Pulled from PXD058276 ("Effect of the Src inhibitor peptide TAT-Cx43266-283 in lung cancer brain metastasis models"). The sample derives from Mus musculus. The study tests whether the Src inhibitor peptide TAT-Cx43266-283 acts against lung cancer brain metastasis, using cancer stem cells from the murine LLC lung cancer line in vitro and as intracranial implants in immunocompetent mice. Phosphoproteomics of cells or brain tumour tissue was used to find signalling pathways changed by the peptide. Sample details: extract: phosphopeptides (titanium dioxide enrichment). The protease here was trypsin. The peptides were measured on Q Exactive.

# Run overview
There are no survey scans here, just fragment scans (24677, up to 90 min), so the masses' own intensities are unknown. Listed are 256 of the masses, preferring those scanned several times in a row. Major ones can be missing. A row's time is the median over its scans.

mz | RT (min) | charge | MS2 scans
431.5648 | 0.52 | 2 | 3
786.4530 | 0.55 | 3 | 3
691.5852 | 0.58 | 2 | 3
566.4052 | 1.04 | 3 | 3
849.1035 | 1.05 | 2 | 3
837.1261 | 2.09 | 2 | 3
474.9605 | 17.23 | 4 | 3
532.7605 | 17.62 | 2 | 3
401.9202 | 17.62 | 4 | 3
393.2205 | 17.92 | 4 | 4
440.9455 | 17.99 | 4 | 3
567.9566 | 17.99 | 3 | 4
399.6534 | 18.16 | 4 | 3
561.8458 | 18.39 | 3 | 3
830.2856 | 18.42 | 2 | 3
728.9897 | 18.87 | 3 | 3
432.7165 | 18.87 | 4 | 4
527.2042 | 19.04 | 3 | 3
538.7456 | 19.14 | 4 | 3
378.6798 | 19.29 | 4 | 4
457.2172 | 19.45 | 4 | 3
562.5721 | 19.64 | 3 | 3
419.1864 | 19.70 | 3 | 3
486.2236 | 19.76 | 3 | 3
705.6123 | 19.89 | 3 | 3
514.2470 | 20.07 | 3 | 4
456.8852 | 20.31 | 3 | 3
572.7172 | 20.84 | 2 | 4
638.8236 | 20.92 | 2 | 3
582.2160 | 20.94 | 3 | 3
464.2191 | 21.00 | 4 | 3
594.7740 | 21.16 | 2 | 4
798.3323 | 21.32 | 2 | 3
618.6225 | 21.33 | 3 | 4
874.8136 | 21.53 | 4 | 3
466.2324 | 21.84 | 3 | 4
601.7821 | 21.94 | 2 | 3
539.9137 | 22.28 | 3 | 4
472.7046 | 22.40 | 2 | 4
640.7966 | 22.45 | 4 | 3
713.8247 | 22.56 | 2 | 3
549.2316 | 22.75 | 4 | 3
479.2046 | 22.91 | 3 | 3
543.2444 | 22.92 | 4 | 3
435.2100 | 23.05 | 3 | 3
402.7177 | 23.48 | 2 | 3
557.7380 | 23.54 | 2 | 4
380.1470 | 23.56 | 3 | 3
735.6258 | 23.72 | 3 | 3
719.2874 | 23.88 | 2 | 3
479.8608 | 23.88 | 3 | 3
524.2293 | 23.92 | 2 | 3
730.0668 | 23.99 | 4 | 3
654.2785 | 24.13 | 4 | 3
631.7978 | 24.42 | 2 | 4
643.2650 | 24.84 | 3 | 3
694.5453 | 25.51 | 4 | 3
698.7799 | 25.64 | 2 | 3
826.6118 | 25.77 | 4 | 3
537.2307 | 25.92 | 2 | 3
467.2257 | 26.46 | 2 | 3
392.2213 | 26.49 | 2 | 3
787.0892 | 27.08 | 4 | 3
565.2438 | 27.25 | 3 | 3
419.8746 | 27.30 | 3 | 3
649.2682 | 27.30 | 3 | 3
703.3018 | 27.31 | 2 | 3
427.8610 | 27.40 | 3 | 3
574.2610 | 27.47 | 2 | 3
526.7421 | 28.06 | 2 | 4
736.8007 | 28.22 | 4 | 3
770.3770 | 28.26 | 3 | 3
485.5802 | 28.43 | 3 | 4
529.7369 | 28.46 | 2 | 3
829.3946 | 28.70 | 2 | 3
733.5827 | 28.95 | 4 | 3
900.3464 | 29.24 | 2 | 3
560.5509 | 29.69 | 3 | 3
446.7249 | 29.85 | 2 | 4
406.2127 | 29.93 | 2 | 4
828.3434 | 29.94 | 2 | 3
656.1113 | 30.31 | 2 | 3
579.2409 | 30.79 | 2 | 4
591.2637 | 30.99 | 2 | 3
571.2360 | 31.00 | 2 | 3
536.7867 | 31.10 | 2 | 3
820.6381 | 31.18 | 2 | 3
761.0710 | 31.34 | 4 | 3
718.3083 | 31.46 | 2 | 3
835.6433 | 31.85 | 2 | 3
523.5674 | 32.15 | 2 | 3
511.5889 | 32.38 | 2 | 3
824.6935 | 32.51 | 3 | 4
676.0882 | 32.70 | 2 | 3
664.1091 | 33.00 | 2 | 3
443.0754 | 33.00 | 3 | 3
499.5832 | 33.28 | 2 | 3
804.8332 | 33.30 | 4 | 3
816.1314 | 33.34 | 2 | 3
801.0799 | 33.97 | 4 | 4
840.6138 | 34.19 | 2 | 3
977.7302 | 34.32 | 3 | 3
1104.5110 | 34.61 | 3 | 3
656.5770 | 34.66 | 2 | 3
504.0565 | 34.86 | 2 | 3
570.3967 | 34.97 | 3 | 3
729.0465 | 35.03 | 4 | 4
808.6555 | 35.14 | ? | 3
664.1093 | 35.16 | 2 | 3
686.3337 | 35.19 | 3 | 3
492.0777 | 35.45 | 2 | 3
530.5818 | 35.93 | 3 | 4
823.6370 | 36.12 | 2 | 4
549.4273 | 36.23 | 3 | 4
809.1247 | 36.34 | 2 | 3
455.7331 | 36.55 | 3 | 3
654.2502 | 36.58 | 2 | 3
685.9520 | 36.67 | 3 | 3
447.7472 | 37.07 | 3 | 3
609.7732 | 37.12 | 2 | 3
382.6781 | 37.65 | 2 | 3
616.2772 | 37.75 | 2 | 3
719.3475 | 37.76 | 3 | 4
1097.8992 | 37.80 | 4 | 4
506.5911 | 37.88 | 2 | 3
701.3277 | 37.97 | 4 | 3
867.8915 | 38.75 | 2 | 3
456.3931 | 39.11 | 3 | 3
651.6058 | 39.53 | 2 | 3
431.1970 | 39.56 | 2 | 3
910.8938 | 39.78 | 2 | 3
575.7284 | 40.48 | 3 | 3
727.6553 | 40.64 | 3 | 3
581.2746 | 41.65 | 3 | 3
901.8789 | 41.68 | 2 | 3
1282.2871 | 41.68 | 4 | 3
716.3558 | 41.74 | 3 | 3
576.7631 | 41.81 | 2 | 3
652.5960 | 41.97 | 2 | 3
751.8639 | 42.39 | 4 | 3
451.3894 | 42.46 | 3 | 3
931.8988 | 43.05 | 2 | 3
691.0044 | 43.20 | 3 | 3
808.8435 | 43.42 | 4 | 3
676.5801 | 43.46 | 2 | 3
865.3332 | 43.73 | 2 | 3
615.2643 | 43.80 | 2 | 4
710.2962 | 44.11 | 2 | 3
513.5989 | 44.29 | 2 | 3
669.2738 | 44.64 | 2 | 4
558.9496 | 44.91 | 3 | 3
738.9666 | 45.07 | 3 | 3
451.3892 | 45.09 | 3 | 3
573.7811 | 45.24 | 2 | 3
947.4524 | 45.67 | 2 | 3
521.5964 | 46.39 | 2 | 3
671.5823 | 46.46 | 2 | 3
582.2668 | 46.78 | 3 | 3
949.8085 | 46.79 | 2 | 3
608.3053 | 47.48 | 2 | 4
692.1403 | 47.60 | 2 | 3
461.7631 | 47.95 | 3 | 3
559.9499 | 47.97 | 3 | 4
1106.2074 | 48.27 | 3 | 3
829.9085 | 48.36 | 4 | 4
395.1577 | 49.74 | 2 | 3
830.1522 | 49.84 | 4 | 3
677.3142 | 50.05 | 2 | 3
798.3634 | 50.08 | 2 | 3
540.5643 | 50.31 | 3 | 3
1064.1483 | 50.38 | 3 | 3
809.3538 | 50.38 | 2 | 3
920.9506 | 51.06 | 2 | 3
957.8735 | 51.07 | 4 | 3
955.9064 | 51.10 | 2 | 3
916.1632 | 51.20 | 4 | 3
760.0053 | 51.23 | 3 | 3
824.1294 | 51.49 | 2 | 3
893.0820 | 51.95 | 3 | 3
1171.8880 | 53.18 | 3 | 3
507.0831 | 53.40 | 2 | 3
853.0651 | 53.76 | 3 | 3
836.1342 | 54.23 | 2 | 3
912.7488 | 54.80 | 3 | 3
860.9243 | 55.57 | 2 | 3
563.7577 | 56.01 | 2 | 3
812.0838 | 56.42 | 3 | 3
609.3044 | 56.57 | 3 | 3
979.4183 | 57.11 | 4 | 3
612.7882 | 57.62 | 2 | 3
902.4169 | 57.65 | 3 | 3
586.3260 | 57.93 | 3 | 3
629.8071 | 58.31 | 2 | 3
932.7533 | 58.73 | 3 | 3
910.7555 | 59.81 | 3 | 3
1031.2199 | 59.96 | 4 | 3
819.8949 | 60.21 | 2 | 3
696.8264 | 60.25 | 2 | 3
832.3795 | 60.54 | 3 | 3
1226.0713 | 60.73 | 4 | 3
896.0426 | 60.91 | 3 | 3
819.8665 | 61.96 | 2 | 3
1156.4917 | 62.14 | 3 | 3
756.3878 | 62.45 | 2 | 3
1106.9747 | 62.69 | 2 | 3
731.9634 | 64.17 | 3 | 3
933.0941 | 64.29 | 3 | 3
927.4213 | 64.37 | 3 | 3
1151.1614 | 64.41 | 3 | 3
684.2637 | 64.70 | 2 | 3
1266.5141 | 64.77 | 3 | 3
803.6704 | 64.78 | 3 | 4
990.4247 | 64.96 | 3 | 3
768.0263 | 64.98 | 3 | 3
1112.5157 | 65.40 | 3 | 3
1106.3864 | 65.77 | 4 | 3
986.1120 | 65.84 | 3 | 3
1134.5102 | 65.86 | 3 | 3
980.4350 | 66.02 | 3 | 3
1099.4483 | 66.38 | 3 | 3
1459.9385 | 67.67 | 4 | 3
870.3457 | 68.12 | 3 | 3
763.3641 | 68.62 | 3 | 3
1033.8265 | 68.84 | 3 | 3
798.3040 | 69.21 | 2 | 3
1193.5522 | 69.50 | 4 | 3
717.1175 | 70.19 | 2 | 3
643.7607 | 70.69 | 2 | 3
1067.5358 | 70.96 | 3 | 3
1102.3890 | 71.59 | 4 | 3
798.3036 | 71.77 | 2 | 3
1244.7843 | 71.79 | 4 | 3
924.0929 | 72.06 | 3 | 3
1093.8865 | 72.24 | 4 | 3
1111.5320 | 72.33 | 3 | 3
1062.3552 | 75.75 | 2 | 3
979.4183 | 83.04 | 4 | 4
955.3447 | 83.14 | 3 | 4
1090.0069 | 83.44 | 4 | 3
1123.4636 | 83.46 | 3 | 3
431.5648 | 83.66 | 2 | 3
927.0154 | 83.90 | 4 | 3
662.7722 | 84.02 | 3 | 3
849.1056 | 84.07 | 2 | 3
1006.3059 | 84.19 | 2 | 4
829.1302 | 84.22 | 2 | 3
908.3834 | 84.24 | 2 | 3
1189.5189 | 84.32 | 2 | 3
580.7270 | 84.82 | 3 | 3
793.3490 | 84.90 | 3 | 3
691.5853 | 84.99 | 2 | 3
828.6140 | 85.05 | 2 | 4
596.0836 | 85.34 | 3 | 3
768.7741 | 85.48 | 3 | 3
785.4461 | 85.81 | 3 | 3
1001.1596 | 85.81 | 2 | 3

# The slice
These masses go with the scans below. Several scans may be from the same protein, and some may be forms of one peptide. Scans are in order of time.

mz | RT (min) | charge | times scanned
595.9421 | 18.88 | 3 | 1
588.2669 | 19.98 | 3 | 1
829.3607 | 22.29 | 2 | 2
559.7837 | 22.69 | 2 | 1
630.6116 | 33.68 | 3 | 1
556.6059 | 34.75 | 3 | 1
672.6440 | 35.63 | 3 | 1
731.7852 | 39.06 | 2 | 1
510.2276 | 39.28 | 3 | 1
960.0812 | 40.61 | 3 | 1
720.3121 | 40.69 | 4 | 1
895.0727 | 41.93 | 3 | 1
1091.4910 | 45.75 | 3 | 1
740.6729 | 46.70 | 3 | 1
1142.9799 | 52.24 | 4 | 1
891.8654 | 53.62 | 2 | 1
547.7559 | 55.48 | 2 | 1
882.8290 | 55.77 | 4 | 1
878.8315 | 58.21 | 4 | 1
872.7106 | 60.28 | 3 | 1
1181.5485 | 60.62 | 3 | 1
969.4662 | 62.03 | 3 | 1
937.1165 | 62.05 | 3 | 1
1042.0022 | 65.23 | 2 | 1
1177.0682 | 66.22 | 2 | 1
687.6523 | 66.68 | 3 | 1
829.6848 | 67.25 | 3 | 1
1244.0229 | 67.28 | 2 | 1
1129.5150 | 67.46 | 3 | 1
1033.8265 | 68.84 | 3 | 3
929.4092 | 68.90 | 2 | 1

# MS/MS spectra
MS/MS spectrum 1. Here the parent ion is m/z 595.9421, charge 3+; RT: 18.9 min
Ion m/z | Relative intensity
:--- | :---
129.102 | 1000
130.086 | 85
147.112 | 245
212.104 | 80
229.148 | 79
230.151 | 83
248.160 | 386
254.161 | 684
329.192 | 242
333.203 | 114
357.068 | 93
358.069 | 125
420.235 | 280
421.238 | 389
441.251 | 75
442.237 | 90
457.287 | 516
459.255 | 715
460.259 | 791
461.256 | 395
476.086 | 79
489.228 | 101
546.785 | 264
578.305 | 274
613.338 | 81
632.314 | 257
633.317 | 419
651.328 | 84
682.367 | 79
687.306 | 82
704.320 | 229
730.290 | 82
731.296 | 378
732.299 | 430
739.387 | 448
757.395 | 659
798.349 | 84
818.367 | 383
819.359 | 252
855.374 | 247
Annotated peaks: 147.112 is y1; 457.287 is y4; 229.148 is y4++; 798.349 is y7; 855.374 is y8; 489.228 is b5; 704.320 is b7; 818.367 is b8; 129.102 is y1-H2O; 130.086 is y1-NH3; 613.338 is y6-H3PO4; 757.395 is y8-H3PO4
Top candidate: KSTGDSQNLGSSS(ph)PGRK (highly likely); or KSTGDSQNLGSS(ph)SPGRK (less likely)
The peaks do not settle the modification site.

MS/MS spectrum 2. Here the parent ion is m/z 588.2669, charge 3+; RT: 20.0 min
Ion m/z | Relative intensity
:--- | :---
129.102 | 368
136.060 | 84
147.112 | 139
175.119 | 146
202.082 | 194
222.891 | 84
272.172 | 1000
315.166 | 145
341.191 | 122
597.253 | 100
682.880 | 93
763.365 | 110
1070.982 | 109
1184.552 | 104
Annotated peaks: 175.119 is y1; 272.172 is y2; 202.082 is b2; 315.166 is b3; 341.191 is y3-H3PO4
Top candidate: NSLQQTNADHSKS(ph)PR (highly likely)

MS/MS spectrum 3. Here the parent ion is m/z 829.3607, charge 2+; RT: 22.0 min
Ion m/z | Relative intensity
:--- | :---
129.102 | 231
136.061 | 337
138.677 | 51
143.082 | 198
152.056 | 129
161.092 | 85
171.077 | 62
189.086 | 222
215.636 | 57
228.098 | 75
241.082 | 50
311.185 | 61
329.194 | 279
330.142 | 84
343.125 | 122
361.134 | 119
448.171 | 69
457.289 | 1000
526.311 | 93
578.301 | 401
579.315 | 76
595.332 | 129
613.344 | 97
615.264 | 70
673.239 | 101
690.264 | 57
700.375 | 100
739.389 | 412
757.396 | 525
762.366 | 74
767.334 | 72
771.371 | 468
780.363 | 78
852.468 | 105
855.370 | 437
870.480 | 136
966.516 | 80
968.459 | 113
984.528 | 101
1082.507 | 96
Compared with scan 1, the neutral mass is about 128.10 Da lighter. The peaks in common include that scan's y4 and y8. Moved by the same mass: scan 1's b5 to 361.134 (b4 here), b8 to 690.264 (b7 here).
Annotated peaks: 457.289 is y4; 855.370 is y8; 968.459 is y9; 1082.507 is y10; 189.086 is b2; 361.134 is b4; 448.171 is b5; 690.264 is b7; 129.102 is y1-H2O; 526.311 is y5-H3PO4; 613.344 is y6-H3PO4; 700.375 is y7-H3PO4; 757.396 is y8-H3PO4; 870.480 is y9-H3PO4; 984.528 is y10-H3PO4; 171.077 is b2-H2O; 228.098 is b3-H2O; 343.125 is b4-H2O; 673.239 is b7-NH3; 161.092 is a2; 780.363 is precursor-H3PO4++; 311.185 is int PGR; 330.142 is int SQN
Top candidate: STGDSQNLGSSS(ph)PGRK (highly likely)

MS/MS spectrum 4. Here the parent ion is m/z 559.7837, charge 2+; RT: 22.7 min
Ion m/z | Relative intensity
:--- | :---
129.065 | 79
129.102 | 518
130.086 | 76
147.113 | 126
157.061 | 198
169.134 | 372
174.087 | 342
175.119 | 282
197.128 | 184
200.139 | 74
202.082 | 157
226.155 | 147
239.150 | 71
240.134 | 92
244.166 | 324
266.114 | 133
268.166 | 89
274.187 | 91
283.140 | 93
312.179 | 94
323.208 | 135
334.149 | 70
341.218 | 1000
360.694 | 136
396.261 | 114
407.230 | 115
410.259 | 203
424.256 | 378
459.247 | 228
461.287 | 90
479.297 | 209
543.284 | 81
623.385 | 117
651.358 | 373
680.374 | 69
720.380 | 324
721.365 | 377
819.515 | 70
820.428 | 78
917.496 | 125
Annotated peaks: 147.113 is y1; 244.166 is y2; 341.218 is y3; 721.365 is y6; 820.428 is y7; 459.247 is y8++; 202.082 is b2; 129.102 is y1-H2O; 130.086 is y1-NH3; 226.155 is y2-H2O; 323.208 is y3-H2O; 424.256 is y4-H3PO4; 623.385 is y6-H3PO4; 819.515 is y8-H3PO4; 410.259 is y8-H3PO4++; 680.374 is b7-H3PO4; 174.087 is a2; 169.134 is int PV-CO; 197.128 is int PV; 200.139 is int AK; 268.166 is int PVA; 396.261 is int PVAK
Top candidate: NSPVAKT(ph)PPK (almost certain)

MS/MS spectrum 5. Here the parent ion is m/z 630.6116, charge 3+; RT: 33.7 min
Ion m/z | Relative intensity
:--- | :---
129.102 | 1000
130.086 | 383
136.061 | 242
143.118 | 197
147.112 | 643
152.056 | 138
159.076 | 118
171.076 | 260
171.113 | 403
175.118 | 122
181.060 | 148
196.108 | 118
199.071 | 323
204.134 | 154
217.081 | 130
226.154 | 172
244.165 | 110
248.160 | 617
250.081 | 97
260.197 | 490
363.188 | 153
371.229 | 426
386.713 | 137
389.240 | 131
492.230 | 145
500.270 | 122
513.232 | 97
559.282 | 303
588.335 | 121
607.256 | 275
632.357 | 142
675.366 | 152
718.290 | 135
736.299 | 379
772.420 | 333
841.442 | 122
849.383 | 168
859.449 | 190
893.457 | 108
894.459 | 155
Annotated peaks: -
Top candidate: no peptide assigned

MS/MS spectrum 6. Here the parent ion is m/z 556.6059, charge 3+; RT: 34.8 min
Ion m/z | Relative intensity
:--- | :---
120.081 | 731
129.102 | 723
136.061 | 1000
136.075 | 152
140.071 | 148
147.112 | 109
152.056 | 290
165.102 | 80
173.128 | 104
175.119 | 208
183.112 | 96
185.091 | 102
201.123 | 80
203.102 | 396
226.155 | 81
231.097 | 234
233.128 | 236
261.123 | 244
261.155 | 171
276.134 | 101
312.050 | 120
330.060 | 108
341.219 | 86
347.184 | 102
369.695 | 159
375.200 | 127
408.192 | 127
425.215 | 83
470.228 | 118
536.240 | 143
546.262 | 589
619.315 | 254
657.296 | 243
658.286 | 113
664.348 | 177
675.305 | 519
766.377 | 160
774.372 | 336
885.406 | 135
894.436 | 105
Annotated peaks: 147.112 is y1; 261.155 is y2; 375.200 is y3; 546.262 is y5; 675.305 is y6; 774.372 is y7; 231.097 is b2; 766.377 is b6; 894.436 is b7; 129.102 is y1-H2O; 657.296 is y6-H2O; 885.406 is y8-NH3; 203.102 is a2; 226.155 is int KP; 233.128 is int PY-CO; 261.123 is int PY; 276.134 is int FQ; 408.192 is int PYF; 120.081 is immonium F; 136.075 is immonium Y
Top candidate: TEKPYFQVEGNNNK (almost certain)

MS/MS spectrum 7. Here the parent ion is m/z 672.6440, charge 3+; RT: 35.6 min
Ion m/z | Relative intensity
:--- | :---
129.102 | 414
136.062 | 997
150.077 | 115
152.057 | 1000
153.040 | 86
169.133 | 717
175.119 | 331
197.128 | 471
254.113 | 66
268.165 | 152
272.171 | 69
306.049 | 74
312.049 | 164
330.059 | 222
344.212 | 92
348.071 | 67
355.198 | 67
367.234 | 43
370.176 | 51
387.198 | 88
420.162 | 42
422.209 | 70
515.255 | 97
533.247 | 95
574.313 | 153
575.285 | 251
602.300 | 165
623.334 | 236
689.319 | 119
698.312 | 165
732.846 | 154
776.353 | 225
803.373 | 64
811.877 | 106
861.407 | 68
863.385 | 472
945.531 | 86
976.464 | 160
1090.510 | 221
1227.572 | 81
Annotated peaks: 175.119 is y1; 387.198 is y3; 515.255 is y5; 689.319 is y7; 776.353 is y8; 863.385 is y9; 976.464 is y10; 1090.510 is y11; 1227.572 is y12; 197.128 is b2; 367.234 is b4; 732.846 is y15-H3PO4++; 811.877 is y17-H3PO4++; 861.407 is y18-H3PO4++; 169.133 is a2; 268.165 is int PVA; 355.198 is int PVAS
Top candidate: VPVASPS(ph)AHNISSSSGAPDR (more likely than not); or VPVAS(ph)PSAHNISSSSGAPDR (less likely)
The peaks do not settle the modification site.

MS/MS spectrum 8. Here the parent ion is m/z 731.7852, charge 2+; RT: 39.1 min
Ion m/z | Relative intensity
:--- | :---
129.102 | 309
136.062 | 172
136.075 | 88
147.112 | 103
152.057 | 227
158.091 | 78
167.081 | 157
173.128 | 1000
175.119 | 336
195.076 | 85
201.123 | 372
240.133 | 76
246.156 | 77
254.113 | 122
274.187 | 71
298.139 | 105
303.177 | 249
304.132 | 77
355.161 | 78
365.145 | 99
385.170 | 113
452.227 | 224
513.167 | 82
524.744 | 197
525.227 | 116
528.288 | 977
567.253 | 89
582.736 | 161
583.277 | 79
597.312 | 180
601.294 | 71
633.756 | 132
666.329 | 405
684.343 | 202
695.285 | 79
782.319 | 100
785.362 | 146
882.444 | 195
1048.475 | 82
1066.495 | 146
Annotated peaks: 175.119 is y1; 246.156 is y2; 303.177 is y3; 528.288 is y6; 695.285 is y7; 782.319 is y8; 201.123 is b2; 158.091 is y1-NH3; 597.312 is y7-H3PO4; 684.343 is y8-H3PO4; 882.444 is y10-H3PO4; 525.227 is y11-H3PO4++; 582.736 is y12-H3PO4++; 298.139 is b3-H2O; 385.170 is b4-H3PO4; 583.277 is b6-H3PO4; 173.128 is a2
Top candidate: SLDS(ph)PTSS(ph)PGAGAR (almost certain)

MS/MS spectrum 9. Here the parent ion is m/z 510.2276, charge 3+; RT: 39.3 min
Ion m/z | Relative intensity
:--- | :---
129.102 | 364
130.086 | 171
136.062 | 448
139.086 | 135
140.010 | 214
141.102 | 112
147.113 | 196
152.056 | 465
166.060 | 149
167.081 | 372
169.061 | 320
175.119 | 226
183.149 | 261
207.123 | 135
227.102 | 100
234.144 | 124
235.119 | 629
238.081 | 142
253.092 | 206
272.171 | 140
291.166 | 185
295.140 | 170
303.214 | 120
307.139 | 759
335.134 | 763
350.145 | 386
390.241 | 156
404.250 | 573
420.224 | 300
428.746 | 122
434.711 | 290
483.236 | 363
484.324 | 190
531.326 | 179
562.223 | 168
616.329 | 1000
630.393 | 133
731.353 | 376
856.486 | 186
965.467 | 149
Annotated peaks: 147.113 is y1; 234.144 is y2; 291.166 is y3; 404.250 is y4; 616.329 is y6; 731.353 is y7; 434.711 is y8++; 965.467 is y9; 483.236 is y9++; 129.102 is y1-H2O; 130.086 is y1-NH3; 169.061 is b2-H2O; 350.145 is int PHD; 562.223 is int PHDPD
Top candidate: EGS(ph)PIPHDPDLGSK (almost certain)

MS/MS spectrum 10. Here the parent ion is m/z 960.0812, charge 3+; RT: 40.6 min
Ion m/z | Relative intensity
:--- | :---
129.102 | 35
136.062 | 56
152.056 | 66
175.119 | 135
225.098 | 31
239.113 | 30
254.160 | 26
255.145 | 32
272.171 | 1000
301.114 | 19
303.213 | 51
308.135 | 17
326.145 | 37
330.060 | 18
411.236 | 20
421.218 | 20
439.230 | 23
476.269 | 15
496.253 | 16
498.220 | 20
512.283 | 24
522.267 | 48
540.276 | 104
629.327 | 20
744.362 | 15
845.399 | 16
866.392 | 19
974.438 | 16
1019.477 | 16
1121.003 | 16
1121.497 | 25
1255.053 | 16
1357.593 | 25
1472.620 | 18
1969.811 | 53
Annotated peaks: 175.119 is y1; 272.171 is y2; 629.327 is y5; 744.362 is y6; 845.399 is y7; 974.438 is y8; 439.230 is b4; 540.276 is b5; 254.160 is y2-H2O; 255.145 is y2-NH3; 1357.593 is y12-H3PO4; 1121.003 is y20-H3PO4++; 421.218 is b4-H2O; 522.267 is b5-H2O; 1019.477 is b10-H2O; 1255.053 is b23-H3PO4++; 411.236 is a4; 512.283 is a5; 225.098 is int SH; 239.113 is int HT; 308.135 is int TSH-H2O; 326.145 is int TSH; 498.220 is int PGLDD; 1121.497 is y20-H3PO4++ iso1
Top candidate: LTSHTPGLDDEKEAS(ph)ENETDIEDPR (highly likely)

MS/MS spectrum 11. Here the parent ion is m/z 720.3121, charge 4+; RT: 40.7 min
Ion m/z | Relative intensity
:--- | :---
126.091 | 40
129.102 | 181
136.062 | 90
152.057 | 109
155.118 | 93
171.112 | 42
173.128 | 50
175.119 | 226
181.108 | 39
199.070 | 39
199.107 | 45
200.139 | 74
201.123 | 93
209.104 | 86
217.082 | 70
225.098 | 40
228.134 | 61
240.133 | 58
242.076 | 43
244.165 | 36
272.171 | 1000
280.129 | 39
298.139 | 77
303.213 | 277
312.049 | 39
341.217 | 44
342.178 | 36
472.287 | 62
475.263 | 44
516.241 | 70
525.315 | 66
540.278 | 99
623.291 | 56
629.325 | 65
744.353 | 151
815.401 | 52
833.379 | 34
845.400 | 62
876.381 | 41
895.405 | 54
Same neutral mass as scan 10, in a different charge state and at about the same time. Recurring here: that scan's b5, y1, y2, y5, y6 and y7.
Annotated peaks: 175.119 is y1; 272.171 is y2; 516.241 is y4; 629.325 is y5; 744.353 is y6; 845.400 is y7; 540.278 is b5; 171.112 is int GL; 199.070 is int TD-H2O; 199.107 is int TP; 217.082 is int TD; 225.098 is int SH
Top candidate: LTSHTPGLDDEKEAS(ph)ENETDIEDPR (highly likely)

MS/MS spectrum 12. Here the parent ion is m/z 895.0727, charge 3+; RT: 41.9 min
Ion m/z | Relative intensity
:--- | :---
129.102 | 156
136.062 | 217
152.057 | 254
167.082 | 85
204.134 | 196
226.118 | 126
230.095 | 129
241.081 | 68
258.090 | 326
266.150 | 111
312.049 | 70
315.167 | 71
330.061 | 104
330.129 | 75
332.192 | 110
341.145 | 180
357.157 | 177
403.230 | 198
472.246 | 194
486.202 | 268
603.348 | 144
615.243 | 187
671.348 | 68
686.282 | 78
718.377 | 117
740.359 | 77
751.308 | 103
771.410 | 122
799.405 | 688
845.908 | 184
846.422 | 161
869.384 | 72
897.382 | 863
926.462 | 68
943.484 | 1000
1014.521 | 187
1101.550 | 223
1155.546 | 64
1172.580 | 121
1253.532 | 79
Annotated peaks: 204.134 is y2; 332.192 is y3; 403.230 is y4; 603.348 is y6; 718.377 is y7; 846.422 is y8; 943.484 is y9; 472.246 is y9++; 1014.521 is y10; 1101.550 is y11; 1172.580 is y12; 897.382 is b8; 1253.532 is b11; 129.102 is y1-H2O; 315.167 is y3-NH3; 926.462 is y9-NH3; 671.348 is b7-H3PO4; 751.308 is b7-H2O; 799.405 is b8-H3PO4; 1155.546 is b11-H3PO4; 869.384 is a8; 226.118 is int QP; 230.095 is int PC(cam)-CO; 258.090 is int PC(cam); 330.129 is int EEA; 341.145 is int PQD; 357.157 is int PC(cam)V; 486.202 is int PC(cam)VE; 615.243 is int PC(cam)VEE; 686.282 is int PC(cam)VEEA
Top candidate: RISSS(ph)SAQPC(cam)VEEASAPQDSLAQGK (less likely); or RISS(ph)SSAQPC(cam)VEEASAPQDSLAQGK (less likely); or RIS(ph)SSSAQPC(cam)VEEASAPQDSLAQGK (less likely); or RISSSS(ph)AQPC(cam)VEEASAPQDSLAQGK (less likely)
The peaks do not settle the modification site.

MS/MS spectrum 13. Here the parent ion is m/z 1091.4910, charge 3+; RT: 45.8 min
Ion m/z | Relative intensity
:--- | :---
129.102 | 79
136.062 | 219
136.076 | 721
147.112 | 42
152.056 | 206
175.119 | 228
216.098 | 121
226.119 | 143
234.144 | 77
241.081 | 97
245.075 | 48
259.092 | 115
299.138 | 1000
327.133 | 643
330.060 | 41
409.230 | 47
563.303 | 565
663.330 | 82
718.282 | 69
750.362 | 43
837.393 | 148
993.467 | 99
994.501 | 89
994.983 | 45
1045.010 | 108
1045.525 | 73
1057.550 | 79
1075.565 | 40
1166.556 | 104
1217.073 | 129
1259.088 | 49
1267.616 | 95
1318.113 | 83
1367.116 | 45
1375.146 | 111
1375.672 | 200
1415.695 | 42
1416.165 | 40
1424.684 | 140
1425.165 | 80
Annotated peaks: 175.119 is y1; 409.230 is y3; 563.303 is y5; 1367.116 is y25++; 327.133 is b2; 1057.550 is y11-H3PO4; 1415.695 is y15-H3PO4; 1045.010 is y20-H3PO4++; 1166.556 is y22-H3PO4++; 1217.073 is y23-H3PO4++; 1375.146 is y26-H3PO4++; 1424.684 is y27-H3PO4++; 299.138 is a2; 216.098 is int NT; 136.076 is immonium Y
Top candidate: YYVNTTTNETTWERPSSSPGISAS(ph)PGPHR (about even); or YYVNTTTNETTWERPSSS(ph)PGISASPGPHR (less likely); or YYVNTTTNETTWERPSS(ph)SPGISASPGPHR (less likely); or YYVNTTTNETTWERPS(ph)SSPGISASPGPHR (less likely)
The peaks do not settle the modification site.

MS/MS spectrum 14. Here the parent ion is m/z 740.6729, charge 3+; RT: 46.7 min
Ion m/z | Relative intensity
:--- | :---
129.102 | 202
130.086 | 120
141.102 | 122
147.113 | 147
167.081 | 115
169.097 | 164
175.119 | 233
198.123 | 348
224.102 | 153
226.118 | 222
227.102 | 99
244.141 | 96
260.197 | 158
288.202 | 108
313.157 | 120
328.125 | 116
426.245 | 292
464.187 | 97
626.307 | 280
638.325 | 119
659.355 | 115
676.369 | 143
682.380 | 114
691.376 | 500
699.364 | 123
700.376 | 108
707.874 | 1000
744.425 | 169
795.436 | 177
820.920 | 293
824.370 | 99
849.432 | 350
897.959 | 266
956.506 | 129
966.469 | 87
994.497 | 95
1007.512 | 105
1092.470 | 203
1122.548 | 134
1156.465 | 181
Annotated peaks: 175.119 is y1; 795.436 is y7; 1007.512 is y9; 659.355 is y12++; 707.874 is y13++; 820.920 is y15++; 849.432 is y16++; 897.959 is y17++; 699.364 is y13-NH3++; 328.125 is b5-H3PO4
Top candidate: GSGGS(ph)PGPEPPGRPDGSSLLYR (more likely than not); or GS(ph)GGSPGPEPPGRPDGSSLLYR (less likely)
The peaks do not settle the modification site.

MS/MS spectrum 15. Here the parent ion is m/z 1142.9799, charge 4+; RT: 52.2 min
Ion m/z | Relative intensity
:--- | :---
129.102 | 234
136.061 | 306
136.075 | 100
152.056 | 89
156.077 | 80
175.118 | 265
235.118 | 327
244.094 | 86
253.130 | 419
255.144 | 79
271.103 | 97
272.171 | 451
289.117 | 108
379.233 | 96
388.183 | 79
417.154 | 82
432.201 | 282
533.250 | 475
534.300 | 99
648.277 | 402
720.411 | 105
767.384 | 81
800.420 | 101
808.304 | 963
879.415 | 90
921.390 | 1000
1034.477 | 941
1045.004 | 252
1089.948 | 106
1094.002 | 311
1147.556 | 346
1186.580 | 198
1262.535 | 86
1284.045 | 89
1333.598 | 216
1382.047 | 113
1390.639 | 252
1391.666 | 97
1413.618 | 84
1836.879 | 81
Annotated peaks: 175.118 is y1; 272.171 is y2; 432.201 is y3; 533.250 is y4; 648.277 is y5; 808.304 is y6; 921.390 is y7; 1034.477 is y8; 1147.556 is y9; 1390.639 is y12; 129.102 is b2++; 800.420 is b7; 1186.580 is b11; 1382.047 is b23++; 255.144 is y2-NH3; 244.094 is int QD; 417.154 is int C(cam)QQ; 136.075 is immonium Y
Top candidate: KKGEEEVTAVDGYET(ph)DHQDYC(cam)EVC(cam)QQGGEIILC(cam)DTC(cam)PR (more likely than not); or KKGEEEVT(ph)AVDGYETDHQDYC(cam)EVC(cam)QQGGEIILC(cam)DTC(cam)PR (less likely)
The peaks do not settle the modification site.

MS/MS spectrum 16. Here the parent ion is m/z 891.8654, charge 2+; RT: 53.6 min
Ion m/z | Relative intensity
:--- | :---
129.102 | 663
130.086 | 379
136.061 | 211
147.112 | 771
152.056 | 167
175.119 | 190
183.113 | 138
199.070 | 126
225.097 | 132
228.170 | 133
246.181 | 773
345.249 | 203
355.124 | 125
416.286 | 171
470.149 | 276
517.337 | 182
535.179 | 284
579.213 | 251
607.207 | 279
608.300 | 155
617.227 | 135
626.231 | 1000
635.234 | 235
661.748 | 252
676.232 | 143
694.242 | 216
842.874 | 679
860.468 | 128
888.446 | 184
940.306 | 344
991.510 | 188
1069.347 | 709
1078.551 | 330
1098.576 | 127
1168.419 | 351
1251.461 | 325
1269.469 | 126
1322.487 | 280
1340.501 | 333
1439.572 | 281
Annotated peaks: 147.112 is y1; 246.181 is y2; 345.249 is y3; 416.286 is y4; 517.337 is y5; 860.468 is y8; 991.510 is y9; 1078.551 is y10; 608.300 is y11++; 129.102 is y1-H2O; 130.086 is y1-NH3; 228.170 is y2-H2O; 355.124 is b3-H3PO4; 470.149 is b4-H3PO4; 607.207 is b5-H3PO4; 694.242 is b6-H3PO4; 940.306 is b8-H3PO4; 1069.347 is b9-H3PO4; 535.179 is b9-H3PO4++; 1168.419 is b10-H3PO4; 1269.469 is b11-H3PO4; 635.234 is b11-H3PO4++; 1340.501 is b12-H3PO4; 1439.572 is b13-H3PO4; 842.874 is precursor-H3PO4++; 225.097 is int HS
Top candidate: (ac)-S(ph)DQDHSMDEVTAVVK (almost certain)

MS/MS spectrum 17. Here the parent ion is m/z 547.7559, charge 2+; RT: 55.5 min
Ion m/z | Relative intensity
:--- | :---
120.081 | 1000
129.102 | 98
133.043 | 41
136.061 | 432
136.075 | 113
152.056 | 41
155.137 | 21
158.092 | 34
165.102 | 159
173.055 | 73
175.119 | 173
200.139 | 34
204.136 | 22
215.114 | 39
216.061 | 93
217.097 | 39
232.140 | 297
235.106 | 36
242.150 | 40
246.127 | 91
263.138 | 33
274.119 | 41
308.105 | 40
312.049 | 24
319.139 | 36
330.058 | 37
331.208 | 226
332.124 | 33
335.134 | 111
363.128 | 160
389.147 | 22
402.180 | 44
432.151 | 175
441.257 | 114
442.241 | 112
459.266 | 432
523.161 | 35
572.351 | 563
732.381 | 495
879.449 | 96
Annotated peaks: -
Top candidate: none found

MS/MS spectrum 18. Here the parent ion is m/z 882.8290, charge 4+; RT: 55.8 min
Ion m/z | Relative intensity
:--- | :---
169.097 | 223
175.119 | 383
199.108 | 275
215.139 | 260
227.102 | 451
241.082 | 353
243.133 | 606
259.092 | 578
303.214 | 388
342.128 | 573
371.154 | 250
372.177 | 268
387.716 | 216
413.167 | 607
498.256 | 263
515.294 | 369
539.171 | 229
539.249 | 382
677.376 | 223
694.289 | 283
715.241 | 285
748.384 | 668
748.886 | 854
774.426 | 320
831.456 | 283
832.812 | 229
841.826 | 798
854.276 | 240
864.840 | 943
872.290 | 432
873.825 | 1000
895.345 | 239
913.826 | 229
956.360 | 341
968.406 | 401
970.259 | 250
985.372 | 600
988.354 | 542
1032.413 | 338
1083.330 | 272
Annotated peaks: 175.119 is y1; 895.345 is y6; 1032.413 is y7; 873.825 is y13++; 988.354 is y16++; 970.259 is b8; 1083.330 is b9; 694.289 is y5-CH4SO; 968.406 is y7-CH4SO; 841.826 is y13-CH4SO++; 956.360 is y16-CH4SO++; 872.290 is b8-H3PO4; 985.372 is b9-H3PO4; 342.128 is int DPE
Top candidate: EDNS(ph)EGEEILEEVGGDPEEEDDHHM(ox)EFC(cam)R (highly likely)

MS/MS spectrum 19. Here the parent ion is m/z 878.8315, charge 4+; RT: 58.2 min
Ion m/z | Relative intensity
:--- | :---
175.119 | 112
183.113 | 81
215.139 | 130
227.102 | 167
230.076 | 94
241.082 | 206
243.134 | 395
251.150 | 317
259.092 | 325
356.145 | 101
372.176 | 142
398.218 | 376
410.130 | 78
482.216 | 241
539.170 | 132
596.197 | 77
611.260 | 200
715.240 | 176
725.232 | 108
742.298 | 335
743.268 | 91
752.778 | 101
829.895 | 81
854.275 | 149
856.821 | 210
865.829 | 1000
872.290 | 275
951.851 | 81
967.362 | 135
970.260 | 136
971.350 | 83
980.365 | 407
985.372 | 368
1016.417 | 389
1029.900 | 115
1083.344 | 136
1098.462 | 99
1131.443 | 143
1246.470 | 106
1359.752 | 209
Compared with scan 18, the neutral mass is about 15.99 Da lighter. Recurring here: scan 18's b8, b9 and y1. Shifted by that mass, divided by the ion's charge: scan 18's y7 to 1016.417, y13++ to 865.829, y16++ to 980.365.
Annotated peaks: 175.119 is y1; 482.216 is y3; 611.260 is y4; 742.298 is y5; 1016.417 is y7; 1131.443 is y8; 1246.470 is y9; 752.778 is y11++; 865.829 is y13++; 951.851 is y15++; 980.365 is y16++; 1029.900 is y17++; 970.260 is b8; 1083.344 is b9; 856.821 is y13-H2O++; 971.350 is y16-H2O++; 872.290 is b8-H3PO4; 985.372 is b9-H3PO4; 1098.462 is b10-H3PO4; 215.139 is int EI-CO; 227.102 is int PE; 230.076 is int DN; 241.082 is int EE-H2O; 243.134 is int EI; 259.092 is int EE; 356.145 is int PEE; 372.176 is int EEI; 715.240 is int PEEEDD
Top candidate: EDNS(ph)EGEEILEEVGGDPEEEDDHHMEFC(cam)R (almost certain)

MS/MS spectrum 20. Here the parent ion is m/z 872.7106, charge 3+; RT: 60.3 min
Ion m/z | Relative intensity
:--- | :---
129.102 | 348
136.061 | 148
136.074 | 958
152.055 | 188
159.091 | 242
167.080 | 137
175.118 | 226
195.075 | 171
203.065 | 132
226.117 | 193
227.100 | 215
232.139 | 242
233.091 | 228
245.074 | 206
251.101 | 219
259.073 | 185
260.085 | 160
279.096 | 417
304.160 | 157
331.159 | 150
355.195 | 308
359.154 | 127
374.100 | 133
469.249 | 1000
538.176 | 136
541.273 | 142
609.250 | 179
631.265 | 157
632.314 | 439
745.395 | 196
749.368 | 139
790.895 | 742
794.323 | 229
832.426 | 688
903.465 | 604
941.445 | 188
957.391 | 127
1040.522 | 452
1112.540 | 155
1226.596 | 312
Annotated peaks: 175.118 is y1; 232.139 is y2; 279.096 is b2; 538.176 is b5; 469.249 is y5-H3PO4; 632.314 is y6-H3PO4; 745.395 is y7-H3PO4; 832.426 is y8-H3PO4; 903.465 is y9-H3PO4; 1040.522 is y10-H3PO4; 1226.596 is y11-H3PO4; 790.895 is y14-H3PO4++; 941.445 is y16-H3PO4++; 251.101 is a2; 203.065 is int DS; 227.100 is int PE; 260.085 is int SDG; 355.195 is int PEK; 359.154 is int SDGV; 541.273 is int PEKW; 749.368 is int PEKWHA; 136.074 is immonium Y; 159.091 is immonium W
Top candidate: YDSDGVWDPEKWHASLYPAS(ph)GR (almost certain)

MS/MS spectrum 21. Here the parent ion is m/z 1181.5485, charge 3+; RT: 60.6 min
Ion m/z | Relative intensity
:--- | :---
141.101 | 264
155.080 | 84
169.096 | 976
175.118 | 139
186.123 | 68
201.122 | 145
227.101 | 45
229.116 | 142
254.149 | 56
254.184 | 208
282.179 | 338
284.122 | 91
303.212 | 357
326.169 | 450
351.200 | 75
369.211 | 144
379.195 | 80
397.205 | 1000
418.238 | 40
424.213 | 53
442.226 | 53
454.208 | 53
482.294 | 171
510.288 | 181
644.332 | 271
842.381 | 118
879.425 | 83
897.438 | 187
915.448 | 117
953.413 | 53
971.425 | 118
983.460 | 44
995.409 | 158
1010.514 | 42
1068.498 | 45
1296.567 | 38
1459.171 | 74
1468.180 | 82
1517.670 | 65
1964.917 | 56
Annotated peaks: 175.118 is y1; 303.212 is y2; 418.238 is y3; 644.332 is y5; 995.409 is y8; 1296.567 is y23++; 229.116 is b2; 326.169 is b3; 397.205 is b4; 510.288 is b5; 897.438 is y8-H3PO4; 1010.514 is y9-H3PO4; 1468.180 is y28-H3PO4++; 379.195 is b4-H2O; 201.122 is a2; 369.211 is a4; 482.294 is a5; 141.101 is int PA-CO; 155.080 is int PG; 169.096 is int PA; 227.101 is int EP; 254.149 is int PGV; 282.179 is int LPA; 442.226 is int PGVTS; 454.208 is int PPMQ
Top candidate: DLPAIPGVTSPTSDEPPMQASQSQLPSS(ph)PEDKR (more likely than not); or DLPAIPGVTSPTSDEPPMQASQSQLPS(ph)SPEDKR (less likely)
The peaks do not settle the modification site.

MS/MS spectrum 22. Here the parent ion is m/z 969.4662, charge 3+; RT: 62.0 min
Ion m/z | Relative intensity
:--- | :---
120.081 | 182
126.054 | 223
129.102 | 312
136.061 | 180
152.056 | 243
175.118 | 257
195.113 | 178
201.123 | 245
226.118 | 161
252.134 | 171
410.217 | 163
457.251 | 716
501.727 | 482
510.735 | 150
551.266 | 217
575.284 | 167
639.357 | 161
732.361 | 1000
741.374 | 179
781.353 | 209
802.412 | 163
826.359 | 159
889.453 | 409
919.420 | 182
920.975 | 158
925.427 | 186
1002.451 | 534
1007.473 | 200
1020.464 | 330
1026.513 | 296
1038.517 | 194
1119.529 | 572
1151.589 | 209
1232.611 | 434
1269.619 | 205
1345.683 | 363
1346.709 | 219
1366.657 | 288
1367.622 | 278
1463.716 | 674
Annotated peaks: 175.118 is y1; 457.251 is y4; 781.353 is y13++; 195.113 is b2; 575.284 is b6; 919.420 is b9; 1020.464 is b10; 1119.529 is b11; 1232.611 is b12; 1345.683 is b13; 1366.657 is b25++; 639.357 is y6-H3PO4; 802.412 is y7-H3PO4; 889.453 is y8-H3PO4; 1026.513 is y9-H3PO4; 1269.619 is y11-H3PO4; 1463.716 is y13-H3PO4; 732.361 is y13-H3PO4++; 1002.451 is b10-H2O; 201.123 is int TV; 226.118 is int PQ; 252.134 is int PPG
Top candidate: PPPPGEESQTVILPPGWHSYLS(ph)PQGR (almost certain)

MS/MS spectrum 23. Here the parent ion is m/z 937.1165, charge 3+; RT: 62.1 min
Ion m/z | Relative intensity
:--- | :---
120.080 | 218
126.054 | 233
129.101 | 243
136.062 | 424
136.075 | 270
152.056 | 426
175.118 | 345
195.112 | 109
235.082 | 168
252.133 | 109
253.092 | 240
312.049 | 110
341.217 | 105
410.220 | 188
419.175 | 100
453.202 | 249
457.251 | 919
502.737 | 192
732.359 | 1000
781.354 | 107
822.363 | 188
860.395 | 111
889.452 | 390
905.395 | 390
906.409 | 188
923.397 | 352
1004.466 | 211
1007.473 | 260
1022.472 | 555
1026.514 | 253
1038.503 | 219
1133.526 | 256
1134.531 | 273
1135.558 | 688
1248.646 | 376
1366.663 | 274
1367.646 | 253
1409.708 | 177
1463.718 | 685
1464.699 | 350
Against scan 22, the neutral mass is about 97.05 Da lighter. Recurring here: that scan's b2, y1, y4 and y13++. Moved by the same mass: scan 22's b9 to 822.363 (b8 here), b10 to 923.397 (b9 here), b11 to 1022.472 (b10 here), b12 to 1135.558 (b11 here), b13 to 1248.646 (b12 here).
Annotated peaks: 175.118 is y1; 457.251 is y4; 781.354 is y13++; 195.112 is b2; 822.363 is b8; 923.397 is b9; 1022.472 is b10; 1135.558 is b11; 1248.646 is b12; 889.452 is y8-H3PO4; 1026.514 is y9-H3PO4; 1366.663 is y12-H3PO4; 1463.718 is y13-H3PO4; 732.359 is y13-H3PO4++; 905.395 is b9-H2O; 1004.466 is b10-H2O; 252.133 is int PPG; 136.075 is immonium Y
Top candidate: PPPGEESQTVILPPGWHSYLS(ph)PQGR (more likely than not); or PPPGEESQTVILPPGWHS(ph)YLSPQGR (less likely)
The peaks do not settle the modification site.

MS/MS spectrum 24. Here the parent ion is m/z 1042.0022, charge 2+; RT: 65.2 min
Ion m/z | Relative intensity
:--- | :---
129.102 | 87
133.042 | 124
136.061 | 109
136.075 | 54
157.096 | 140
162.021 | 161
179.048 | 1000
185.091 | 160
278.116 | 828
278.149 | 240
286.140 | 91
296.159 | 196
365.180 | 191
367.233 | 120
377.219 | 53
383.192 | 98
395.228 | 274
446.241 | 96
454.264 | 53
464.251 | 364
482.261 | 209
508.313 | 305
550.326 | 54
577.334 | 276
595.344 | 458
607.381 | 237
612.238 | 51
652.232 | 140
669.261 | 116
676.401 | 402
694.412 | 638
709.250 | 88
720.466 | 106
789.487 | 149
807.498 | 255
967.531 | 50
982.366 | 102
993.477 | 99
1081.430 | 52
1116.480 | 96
Annotated peaks: 179.048 is y1; 278.116 is y2; 1116.480 is y12; 185.091 is b2; 383.192 is b4; 482.261 is b5; 595.344 is b6; 694.412 is b7; 807.498 is b8; 967.531 is b9; 365.180 is b4-H2O; 464.251 is b5-H2O; 577.334 is b6-H2O; 676.401 is b7-H2O; 789.487 is b8-H2O; 157.096 is a2; 454.264 is a5; 278.149 is int PPT-H2O; 286.140 is int DGL; 296.159 is int PPT; 395.228 is int PPTV; 508.313 is int PPTVL; 607.381 is int PPTVLV; 133.042 is immonium C(cam)
Top candidate: SPPTVLVIC(cam)GPGNNGGDGLVC(cam) (highly likely)

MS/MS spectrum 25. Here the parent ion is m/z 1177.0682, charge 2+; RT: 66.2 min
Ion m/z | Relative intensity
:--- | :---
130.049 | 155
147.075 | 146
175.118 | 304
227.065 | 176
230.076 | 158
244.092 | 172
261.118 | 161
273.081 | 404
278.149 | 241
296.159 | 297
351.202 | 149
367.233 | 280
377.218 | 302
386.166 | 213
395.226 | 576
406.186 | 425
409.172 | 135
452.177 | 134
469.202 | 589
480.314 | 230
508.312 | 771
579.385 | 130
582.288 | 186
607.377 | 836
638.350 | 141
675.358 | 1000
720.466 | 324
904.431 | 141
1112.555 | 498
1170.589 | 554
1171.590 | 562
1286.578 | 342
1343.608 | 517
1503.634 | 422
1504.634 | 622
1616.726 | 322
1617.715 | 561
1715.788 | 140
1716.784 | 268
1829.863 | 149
Annotated peaks: -
Top candidate: no confident match

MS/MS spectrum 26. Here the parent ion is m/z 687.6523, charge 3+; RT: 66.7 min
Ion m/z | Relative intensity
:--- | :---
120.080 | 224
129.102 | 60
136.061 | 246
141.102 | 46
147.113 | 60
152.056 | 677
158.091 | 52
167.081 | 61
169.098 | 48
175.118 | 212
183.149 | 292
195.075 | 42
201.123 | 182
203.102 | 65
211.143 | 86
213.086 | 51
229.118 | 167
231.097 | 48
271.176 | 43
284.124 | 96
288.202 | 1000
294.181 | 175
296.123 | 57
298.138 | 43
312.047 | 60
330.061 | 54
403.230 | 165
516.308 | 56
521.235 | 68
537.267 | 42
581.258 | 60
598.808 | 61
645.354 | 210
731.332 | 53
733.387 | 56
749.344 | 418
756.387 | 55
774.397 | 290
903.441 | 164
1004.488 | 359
Annotated peaks: 175.118 is y1; 288.202 is y2; 403.230 is y3; 516.308 is y4; 645.354 is y5; 774.397 is y6; 903.441 is y7; 1004.488 is y8; 229.118 is b2; 158.091 is y1-NH3; 271.176 is y2-NH3; 756.387 is y6-H2O; 598.808 is y10-H2O++; 298.138 is b3-H3PO4; 581.258 is b6-H3PO4; 749.344 is b8-H3PO4; 201.123 is a2; 141.102 is int PA-CO; 169.098 is int PA; 183.149 is int PL-CO; 203.102 is int TE-CO; 211.143 is int PL; 213.086 is int TE-H2O; 231.097 is int TE; 284.124 is int PEG
Top candidate: DLS(ph)PEGPAPLTEEELDLR (almost certain)

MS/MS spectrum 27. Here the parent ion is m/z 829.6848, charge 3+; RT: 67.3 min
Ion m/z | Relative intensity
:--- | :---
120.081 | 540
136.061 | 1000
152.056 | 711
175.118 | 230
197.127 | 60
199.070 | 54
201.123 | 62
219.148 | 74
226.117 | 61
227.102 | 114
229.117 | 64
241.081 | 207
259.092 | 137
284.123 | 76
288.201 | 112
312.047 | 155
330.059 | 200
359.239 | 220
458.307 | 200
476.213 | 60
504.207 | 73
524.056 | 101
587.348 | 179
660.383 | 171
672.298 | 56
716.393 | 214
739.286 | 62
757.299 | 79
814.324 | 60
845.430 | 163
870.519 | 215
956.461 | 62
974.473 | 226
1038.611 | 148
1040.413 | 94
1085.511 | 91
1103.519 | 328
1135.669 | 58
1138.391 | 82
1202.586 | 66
Annotated peaks: 175.118 is y1; 288.201 is y2; 359.239 is y3; 458.307 is y4; 587.348 is y5; 716.393 is y6; 845.430 is y7; 974.473 is y8; 1103.519 is y9; 1202.586 is y10; 1138.391 is b11; 956.461 is y8-H2O; 1085.511 is y9-H2O; 757.299 is b8-H3PO4; 814.324 is b9-H3PO4; 1040.413 is b11-H3PO4; 201.123 is int VE-CO; 227.102 is int PE; 229.117 is int VE; 241.081 is int EE-H2O; 259.092 is int EE; 284.123 is int EGP; 120.081 is immonium F
Top candidate: ELGDS(ph)SGEGPEFVEEEEEVALR (about even); or ELGDSS(ph)GEGPEFVEEEEEVALR (about even)
The peaks do not settle the modification site.

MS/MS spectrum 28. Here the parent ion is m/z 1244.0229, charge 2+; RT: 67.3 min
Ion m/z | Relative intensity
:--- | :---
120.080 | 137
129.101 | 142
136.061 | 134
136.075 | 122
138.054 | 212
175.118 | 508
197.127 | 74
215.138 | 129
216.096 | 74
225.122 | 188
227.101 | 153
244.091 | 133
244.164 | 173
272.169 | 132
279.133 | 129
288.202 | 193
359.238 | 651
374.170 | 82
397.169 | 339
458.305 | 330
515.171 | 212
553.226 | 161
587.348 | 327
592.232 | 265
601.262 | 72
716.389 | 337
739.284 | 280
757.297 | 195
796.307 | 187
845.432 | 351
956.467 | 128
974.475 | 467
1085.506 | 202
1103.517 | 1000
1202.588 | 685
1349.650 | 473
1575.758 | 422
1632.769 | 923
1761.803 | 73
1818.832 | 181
Annotated peaks: 175.118 is y1; 288.202 is y2; 359.238 is y3; 458.305 is y4; 587.348 is y5; 716.389 is y6; 845.432 is y7; 974.475 is y8; 1103.517 is y9; 1202.588 is y10; 1349.650 is y11; 1575.758 is y13; 1632.769 is y14; 1761.803 is y15; 1818.832 is y16; 956.467 is y8-H2O; 1085.506 is y9-H2O; 225.122 is b2-H2O; 397.169 is b4-H2O; 757.297 is b8-H3PO4; 215.138 is a2; 227.101 is int PE; 244.091 is int GEG; 374.170 is int PEF; 120.080 is immonium F
Top candidate: ELGDS(ph)SGEGPEFVEEEEEVALR (about even); or ELGDSS(ph)GEGPEFVEEEEEVALR (about even)
The peaks do not settle the modification site.

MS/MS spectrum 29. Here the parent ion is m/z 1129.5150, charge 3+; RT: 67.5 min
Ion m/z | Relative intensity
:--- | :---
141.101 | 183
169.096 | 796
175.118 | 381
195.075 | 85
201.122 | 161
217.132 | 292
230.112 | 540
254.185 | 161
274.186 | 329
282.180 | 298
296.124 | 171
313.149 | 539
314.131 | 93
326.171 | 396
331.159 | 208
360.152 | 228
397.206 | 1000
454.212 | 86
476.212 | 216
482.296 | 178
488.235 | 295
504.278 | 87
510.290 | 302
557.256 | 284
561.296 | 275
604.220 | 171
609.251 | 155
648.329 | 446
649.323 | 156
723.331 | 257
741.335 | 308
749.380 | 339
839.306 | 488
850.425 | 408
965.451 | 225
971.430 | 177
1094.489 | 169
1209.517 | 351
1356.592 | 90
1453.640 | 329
Annotated peaks: 488.235 is y4; 839.306 is y7; 326.171 is b3; 397.206 is b4; 510.290 is b5; 557.256 is y5-H3PO4; 741.335 is y7-H3PO4; 1209.517 is y22-H2O++; 201.122 is a2; 482.296 is a5; 282.180 is int LPA; 454.212 is int PPMQ
Top candidate: DLPAIPGVTSPTSDEPPMQASQSQLPSS(ph)PEDK (about even)

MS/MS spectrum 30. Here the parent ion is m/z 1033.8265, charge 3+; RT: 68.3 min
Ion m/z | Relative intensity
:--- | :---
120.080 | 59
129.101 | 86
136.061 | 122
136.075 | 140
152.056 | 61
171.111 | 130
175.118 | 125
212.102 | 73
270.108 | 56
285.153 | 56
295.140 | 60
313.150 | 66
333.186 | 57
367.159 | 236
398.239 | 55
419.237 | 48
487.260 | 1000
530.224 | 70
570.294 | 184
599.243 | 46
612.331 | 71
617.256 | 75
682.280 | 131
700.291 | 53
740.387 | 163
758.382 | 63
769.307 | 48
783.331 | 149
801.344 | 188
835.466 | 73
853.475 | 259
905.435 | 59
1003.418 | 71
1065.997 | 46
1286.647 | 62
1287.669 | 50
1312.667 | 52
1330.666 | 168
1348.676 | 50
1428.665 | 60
Annotated peaks: 175.118 is y1; 333.186 is y3; 487.260 is y5; 1003.418 is y9; 171.111 is b2; 612.331 is b7; 740.387 is b8; 853.475 is b9; 570.294 is y6-H3PO4; 758.382 is y8-H3PO4; 905.435 is y9-H3PO4; 1330.666 is y14-H3PO4; 835.466 is b9-H2O; 212.102 is int PGG; 270.108 is int PGD; 285.153 is int GVQ; 313.150 is int TPGG; 367.159 is int PPGD; 398.239 is int GVQL; 530.224 is int PPGDY; 617.256 is int PPGDYS; 120.080 is immonium F; 136.075 is immonium Y
Top candidate: VALGDGVQLPPGDYSTTPGGTLFSTT(ph)PGGTR (highly likely)

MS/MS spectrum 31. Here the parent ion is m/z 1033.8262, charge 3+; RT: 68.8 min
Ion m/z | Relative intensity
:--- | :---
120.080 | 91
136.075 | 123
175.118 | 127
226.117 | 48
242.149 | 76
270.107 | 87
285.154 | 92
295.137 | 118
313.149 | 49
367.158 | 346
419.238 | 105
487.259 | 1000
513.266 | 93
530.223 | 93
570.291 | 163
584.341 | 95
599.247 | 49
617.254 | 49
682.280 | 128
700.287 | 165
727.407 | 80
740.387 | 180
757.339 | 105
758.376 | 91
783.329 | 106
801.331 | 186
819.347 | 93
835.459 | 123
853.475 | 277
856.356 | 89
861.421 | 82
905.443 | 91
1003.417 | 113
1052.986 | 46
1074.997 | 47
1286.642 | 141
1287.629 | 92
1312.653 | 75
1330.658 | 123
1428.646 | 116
Same precursor as scan 30. Shared peaks include scan 30's b8, b9, y1, y5 and y9.
Annotated peaks: 175.118 is y1; 487.259 is y5; 856.356 is y8; 1003.417 is y9; 1428.646 is y14; 513.266 is b6; 740.387 is b8; 853.475 is b9; 570.291 is y6-H3PO4; 758.376 is y8-H3PO4; 905.443 is y9-H3PO4; 1330.658 is y14-H3PO4; 1074.997 is y22-H3PO4++; 835.459 is b9-H2O; 242.149 is int QL; 270.107 is int PGD; 285.154 is int GVQ; 313.149 is int TPGG; 367.158 is int PPGD; 530.223 is int PPGDY; 617.254 is int PPGDYS; 120.080 is immonium F; 136.075 is immonium Y
Top candidate: VALGDGVQLPPGDYSTTPGGTLFSTT(ph)PGGTR (more likely than not); or VALGDGVQLPPGDYSTTPGGTLFS(ph)TTPGGTR (less likely)
The peaks do not settle the modification site.

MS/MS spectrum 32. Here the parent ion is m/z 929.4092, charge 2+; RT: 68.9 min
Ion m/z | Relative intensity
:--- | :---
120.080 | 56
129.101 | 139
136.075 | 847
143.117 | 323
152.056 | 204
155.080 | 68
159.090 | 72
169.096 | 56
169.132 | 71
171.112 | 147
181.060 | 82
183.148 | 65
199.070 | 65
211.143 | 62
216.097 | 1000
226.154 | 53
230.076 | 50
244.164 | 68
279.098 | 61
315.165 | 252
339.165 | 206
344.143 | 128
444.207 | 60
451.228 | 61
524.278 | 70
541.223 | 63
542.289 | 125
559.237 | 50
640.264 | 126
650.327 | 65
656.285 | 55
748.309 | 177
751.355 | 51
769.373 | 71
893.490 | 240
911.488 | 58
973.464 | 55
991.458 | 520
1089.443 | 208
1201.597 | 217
Annotated peaks: 244.164 is y2; 1089.443 is y9; 216.097 is b2; 315.165 is b3; 444.207 is b4; 559.237 is b5; 656.285 is b6; 769.373 is b7; 129.101 is y1-H2O; 226.154 is y2-H2O; 991.458 is y9-H3PO4; 1201.597 is y11-H3PO4; 199.070 is b2-NH3; 541.223 is b5-H2O; 751.355 is b7-H2O; 183.148 is int PL-CO; 211.143 is int PL; 344.143 is int VED; 120.080 is immonium F
Top candidate: SQVEDPLPPVFS(ph)GT(ph)PK (highly likely)

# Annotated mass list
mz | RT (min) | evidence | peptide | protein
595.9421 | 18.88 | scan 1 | KSTGDSQNLGSSS(ph)PGRK (site uncertain) | Gas7
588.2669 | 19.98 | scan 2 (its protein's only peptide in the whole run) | NSLQQTNADHSKS(ph)PR | Rnf168 (rests on one peptide)
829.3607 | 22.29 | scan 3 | STGDSQNLGSSS(ph)PGRK | Gas7
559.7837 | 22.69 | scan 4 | NSPVAKT(ph)PPK | Eif4ebp1
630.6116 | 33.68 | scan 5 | unassigned | -
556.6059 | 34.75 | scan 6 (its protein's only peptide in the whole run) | TEKPYFQVEGNNNK | Avl9 (rests on one peptide)
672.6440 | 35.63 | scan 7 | VPVASPS(ph)AHNISSSSGAPDR (site uncertain) | Mark2
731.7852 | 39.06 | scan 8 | SLDS(ph)PTSS(ph)PGAGAR | Gmip
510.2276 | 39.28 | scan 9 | EGS(ph)PIPHDPDLGSK | Foxk1
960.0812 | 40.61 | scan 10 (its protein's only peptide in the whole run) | LTSHTPGLDDEKEAS(ph)ENETDIEDPR | Syne2 (rests on one peptide)
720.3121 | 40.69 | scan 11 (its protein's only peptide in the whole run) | LTSHTPGLDDEKEAS(ph)ENETDIEDPR | Syne2 (rests on one peptide)
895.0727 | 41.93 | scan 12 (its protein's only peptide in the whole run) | RISSS(ph)SAQPC(cam)VEEASAPQDSLAQGK (site uncertain) | Helz (rests on one peptide)
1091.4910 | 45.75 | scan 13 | YYVNTTTNETTWERPSSSPGISAS(ph)PGPHR (only a guess) | a variant or close relative of Gas7, if the peptide is right
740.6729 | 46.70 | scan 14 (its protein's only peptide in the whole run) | GSGGS(ph)PGPEPPGRPDGSSLLYR (site uncertain) | Hic1 (rests on one peptide)
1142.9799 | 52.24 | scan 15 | KKGEEEVTAVDGYET(ph)DHQDYC(cam)EVC(cam)QQGGEIILC(cam)DTC(cam)PR (uncertain) | Chd4, if the peptide is right
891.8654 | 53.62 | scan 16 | (ac)-S(ph)DQDHSMDEVTAVVK | Sp1
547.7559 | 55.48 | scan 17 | unassigned | -
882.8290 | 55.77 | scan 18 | EDNS(ph)EGEEILEEVGGDPEEEDDHHM(ox)EFC(cam)R | Chd4
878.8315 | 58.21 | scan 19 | EDNS(ph)EGEEILEEVGGDPEEEDDHHMEFC(cam)R | Chd4
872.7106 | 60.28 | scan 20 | YDSDGVWDPEKWHASLYPAS(ph)GR | Eif4enif1
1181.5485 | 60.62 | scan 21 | DLPAIPGVTSPTSDEPPMQASQSQLPSS(ph)PEDKR (site uncertain) | Eif4ebp1
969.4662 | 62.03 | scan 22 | PPPPGEESQTVILPPGWHSYLS(ph)PQGR | Gas7
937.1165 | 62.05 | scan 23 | PPPGEESQTVILPPGWHSYLS(ph)PQGR (site uncertain) | Gas7
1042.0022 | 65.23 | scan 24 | SPPTVLVIC(cam)GPGNNGGDGLVC(cam) | Naxe
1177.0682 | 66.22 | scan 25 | unassigned | -
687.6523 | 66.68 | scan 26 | DLS(ph)PEGPAPLTEEELDLR | Gmip
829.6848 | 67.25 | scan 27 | ELGDS(ph)SGEGPEFVEEEEEVALR (site uncertain) | Chd4
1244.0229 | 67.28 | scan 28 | ELGDS(ph)SGEGPEFVEEEEEVALR (site uncertain) | Chd4
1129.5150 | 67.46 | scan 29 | DLPAIPGVTSPTSDEPPMQASQSQLPSS(ph)PEDK (uncertain) | Eif4ebp1, if the peptide is right
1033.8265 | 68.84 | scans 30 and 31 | VALGDGVQLPPGDYSTTPGGTLFSTT(ph)PGGTR | Eif4ebp1
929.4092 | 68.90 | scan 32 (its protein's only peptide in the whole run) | SQVEDPLPPVFS(ph)GT(ph)PK | Mapk7 (rests on one peptide)

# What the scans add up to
- Scans 1, 3, 22 and 23: 4 peptides of Growth arrest-specific protein 7 (Gas7, Q60780). These scans cover residues 12-37 and 96-112 of its 421 residues. Scan 13 may belong here too.
- Scans 4, 21, 30 and 31: 3 peptides of Eukaryotic translation initiation factor 4E-binding protein 1 (Eif4ebp1, Q60876). These scans cover residues 20-50 and 63-105 of its 117 residues. Scan 29 may belong here too.
- Scans 8 and 26: 2 peptides of GEM-interacting protein (Gmip, Q6PGG2). These scans cover residues 73-90 and 433-446 of its 971 residues.
- Scans 18, 19, 27 and 28: 2 peptides of Chromodomain-helicase-DNA-binding protein 4 (Chd4, Q6PDQ2). These scans cover residues 74-95 and 418-446 of its 1915 residues. Scan 15 may belong here too.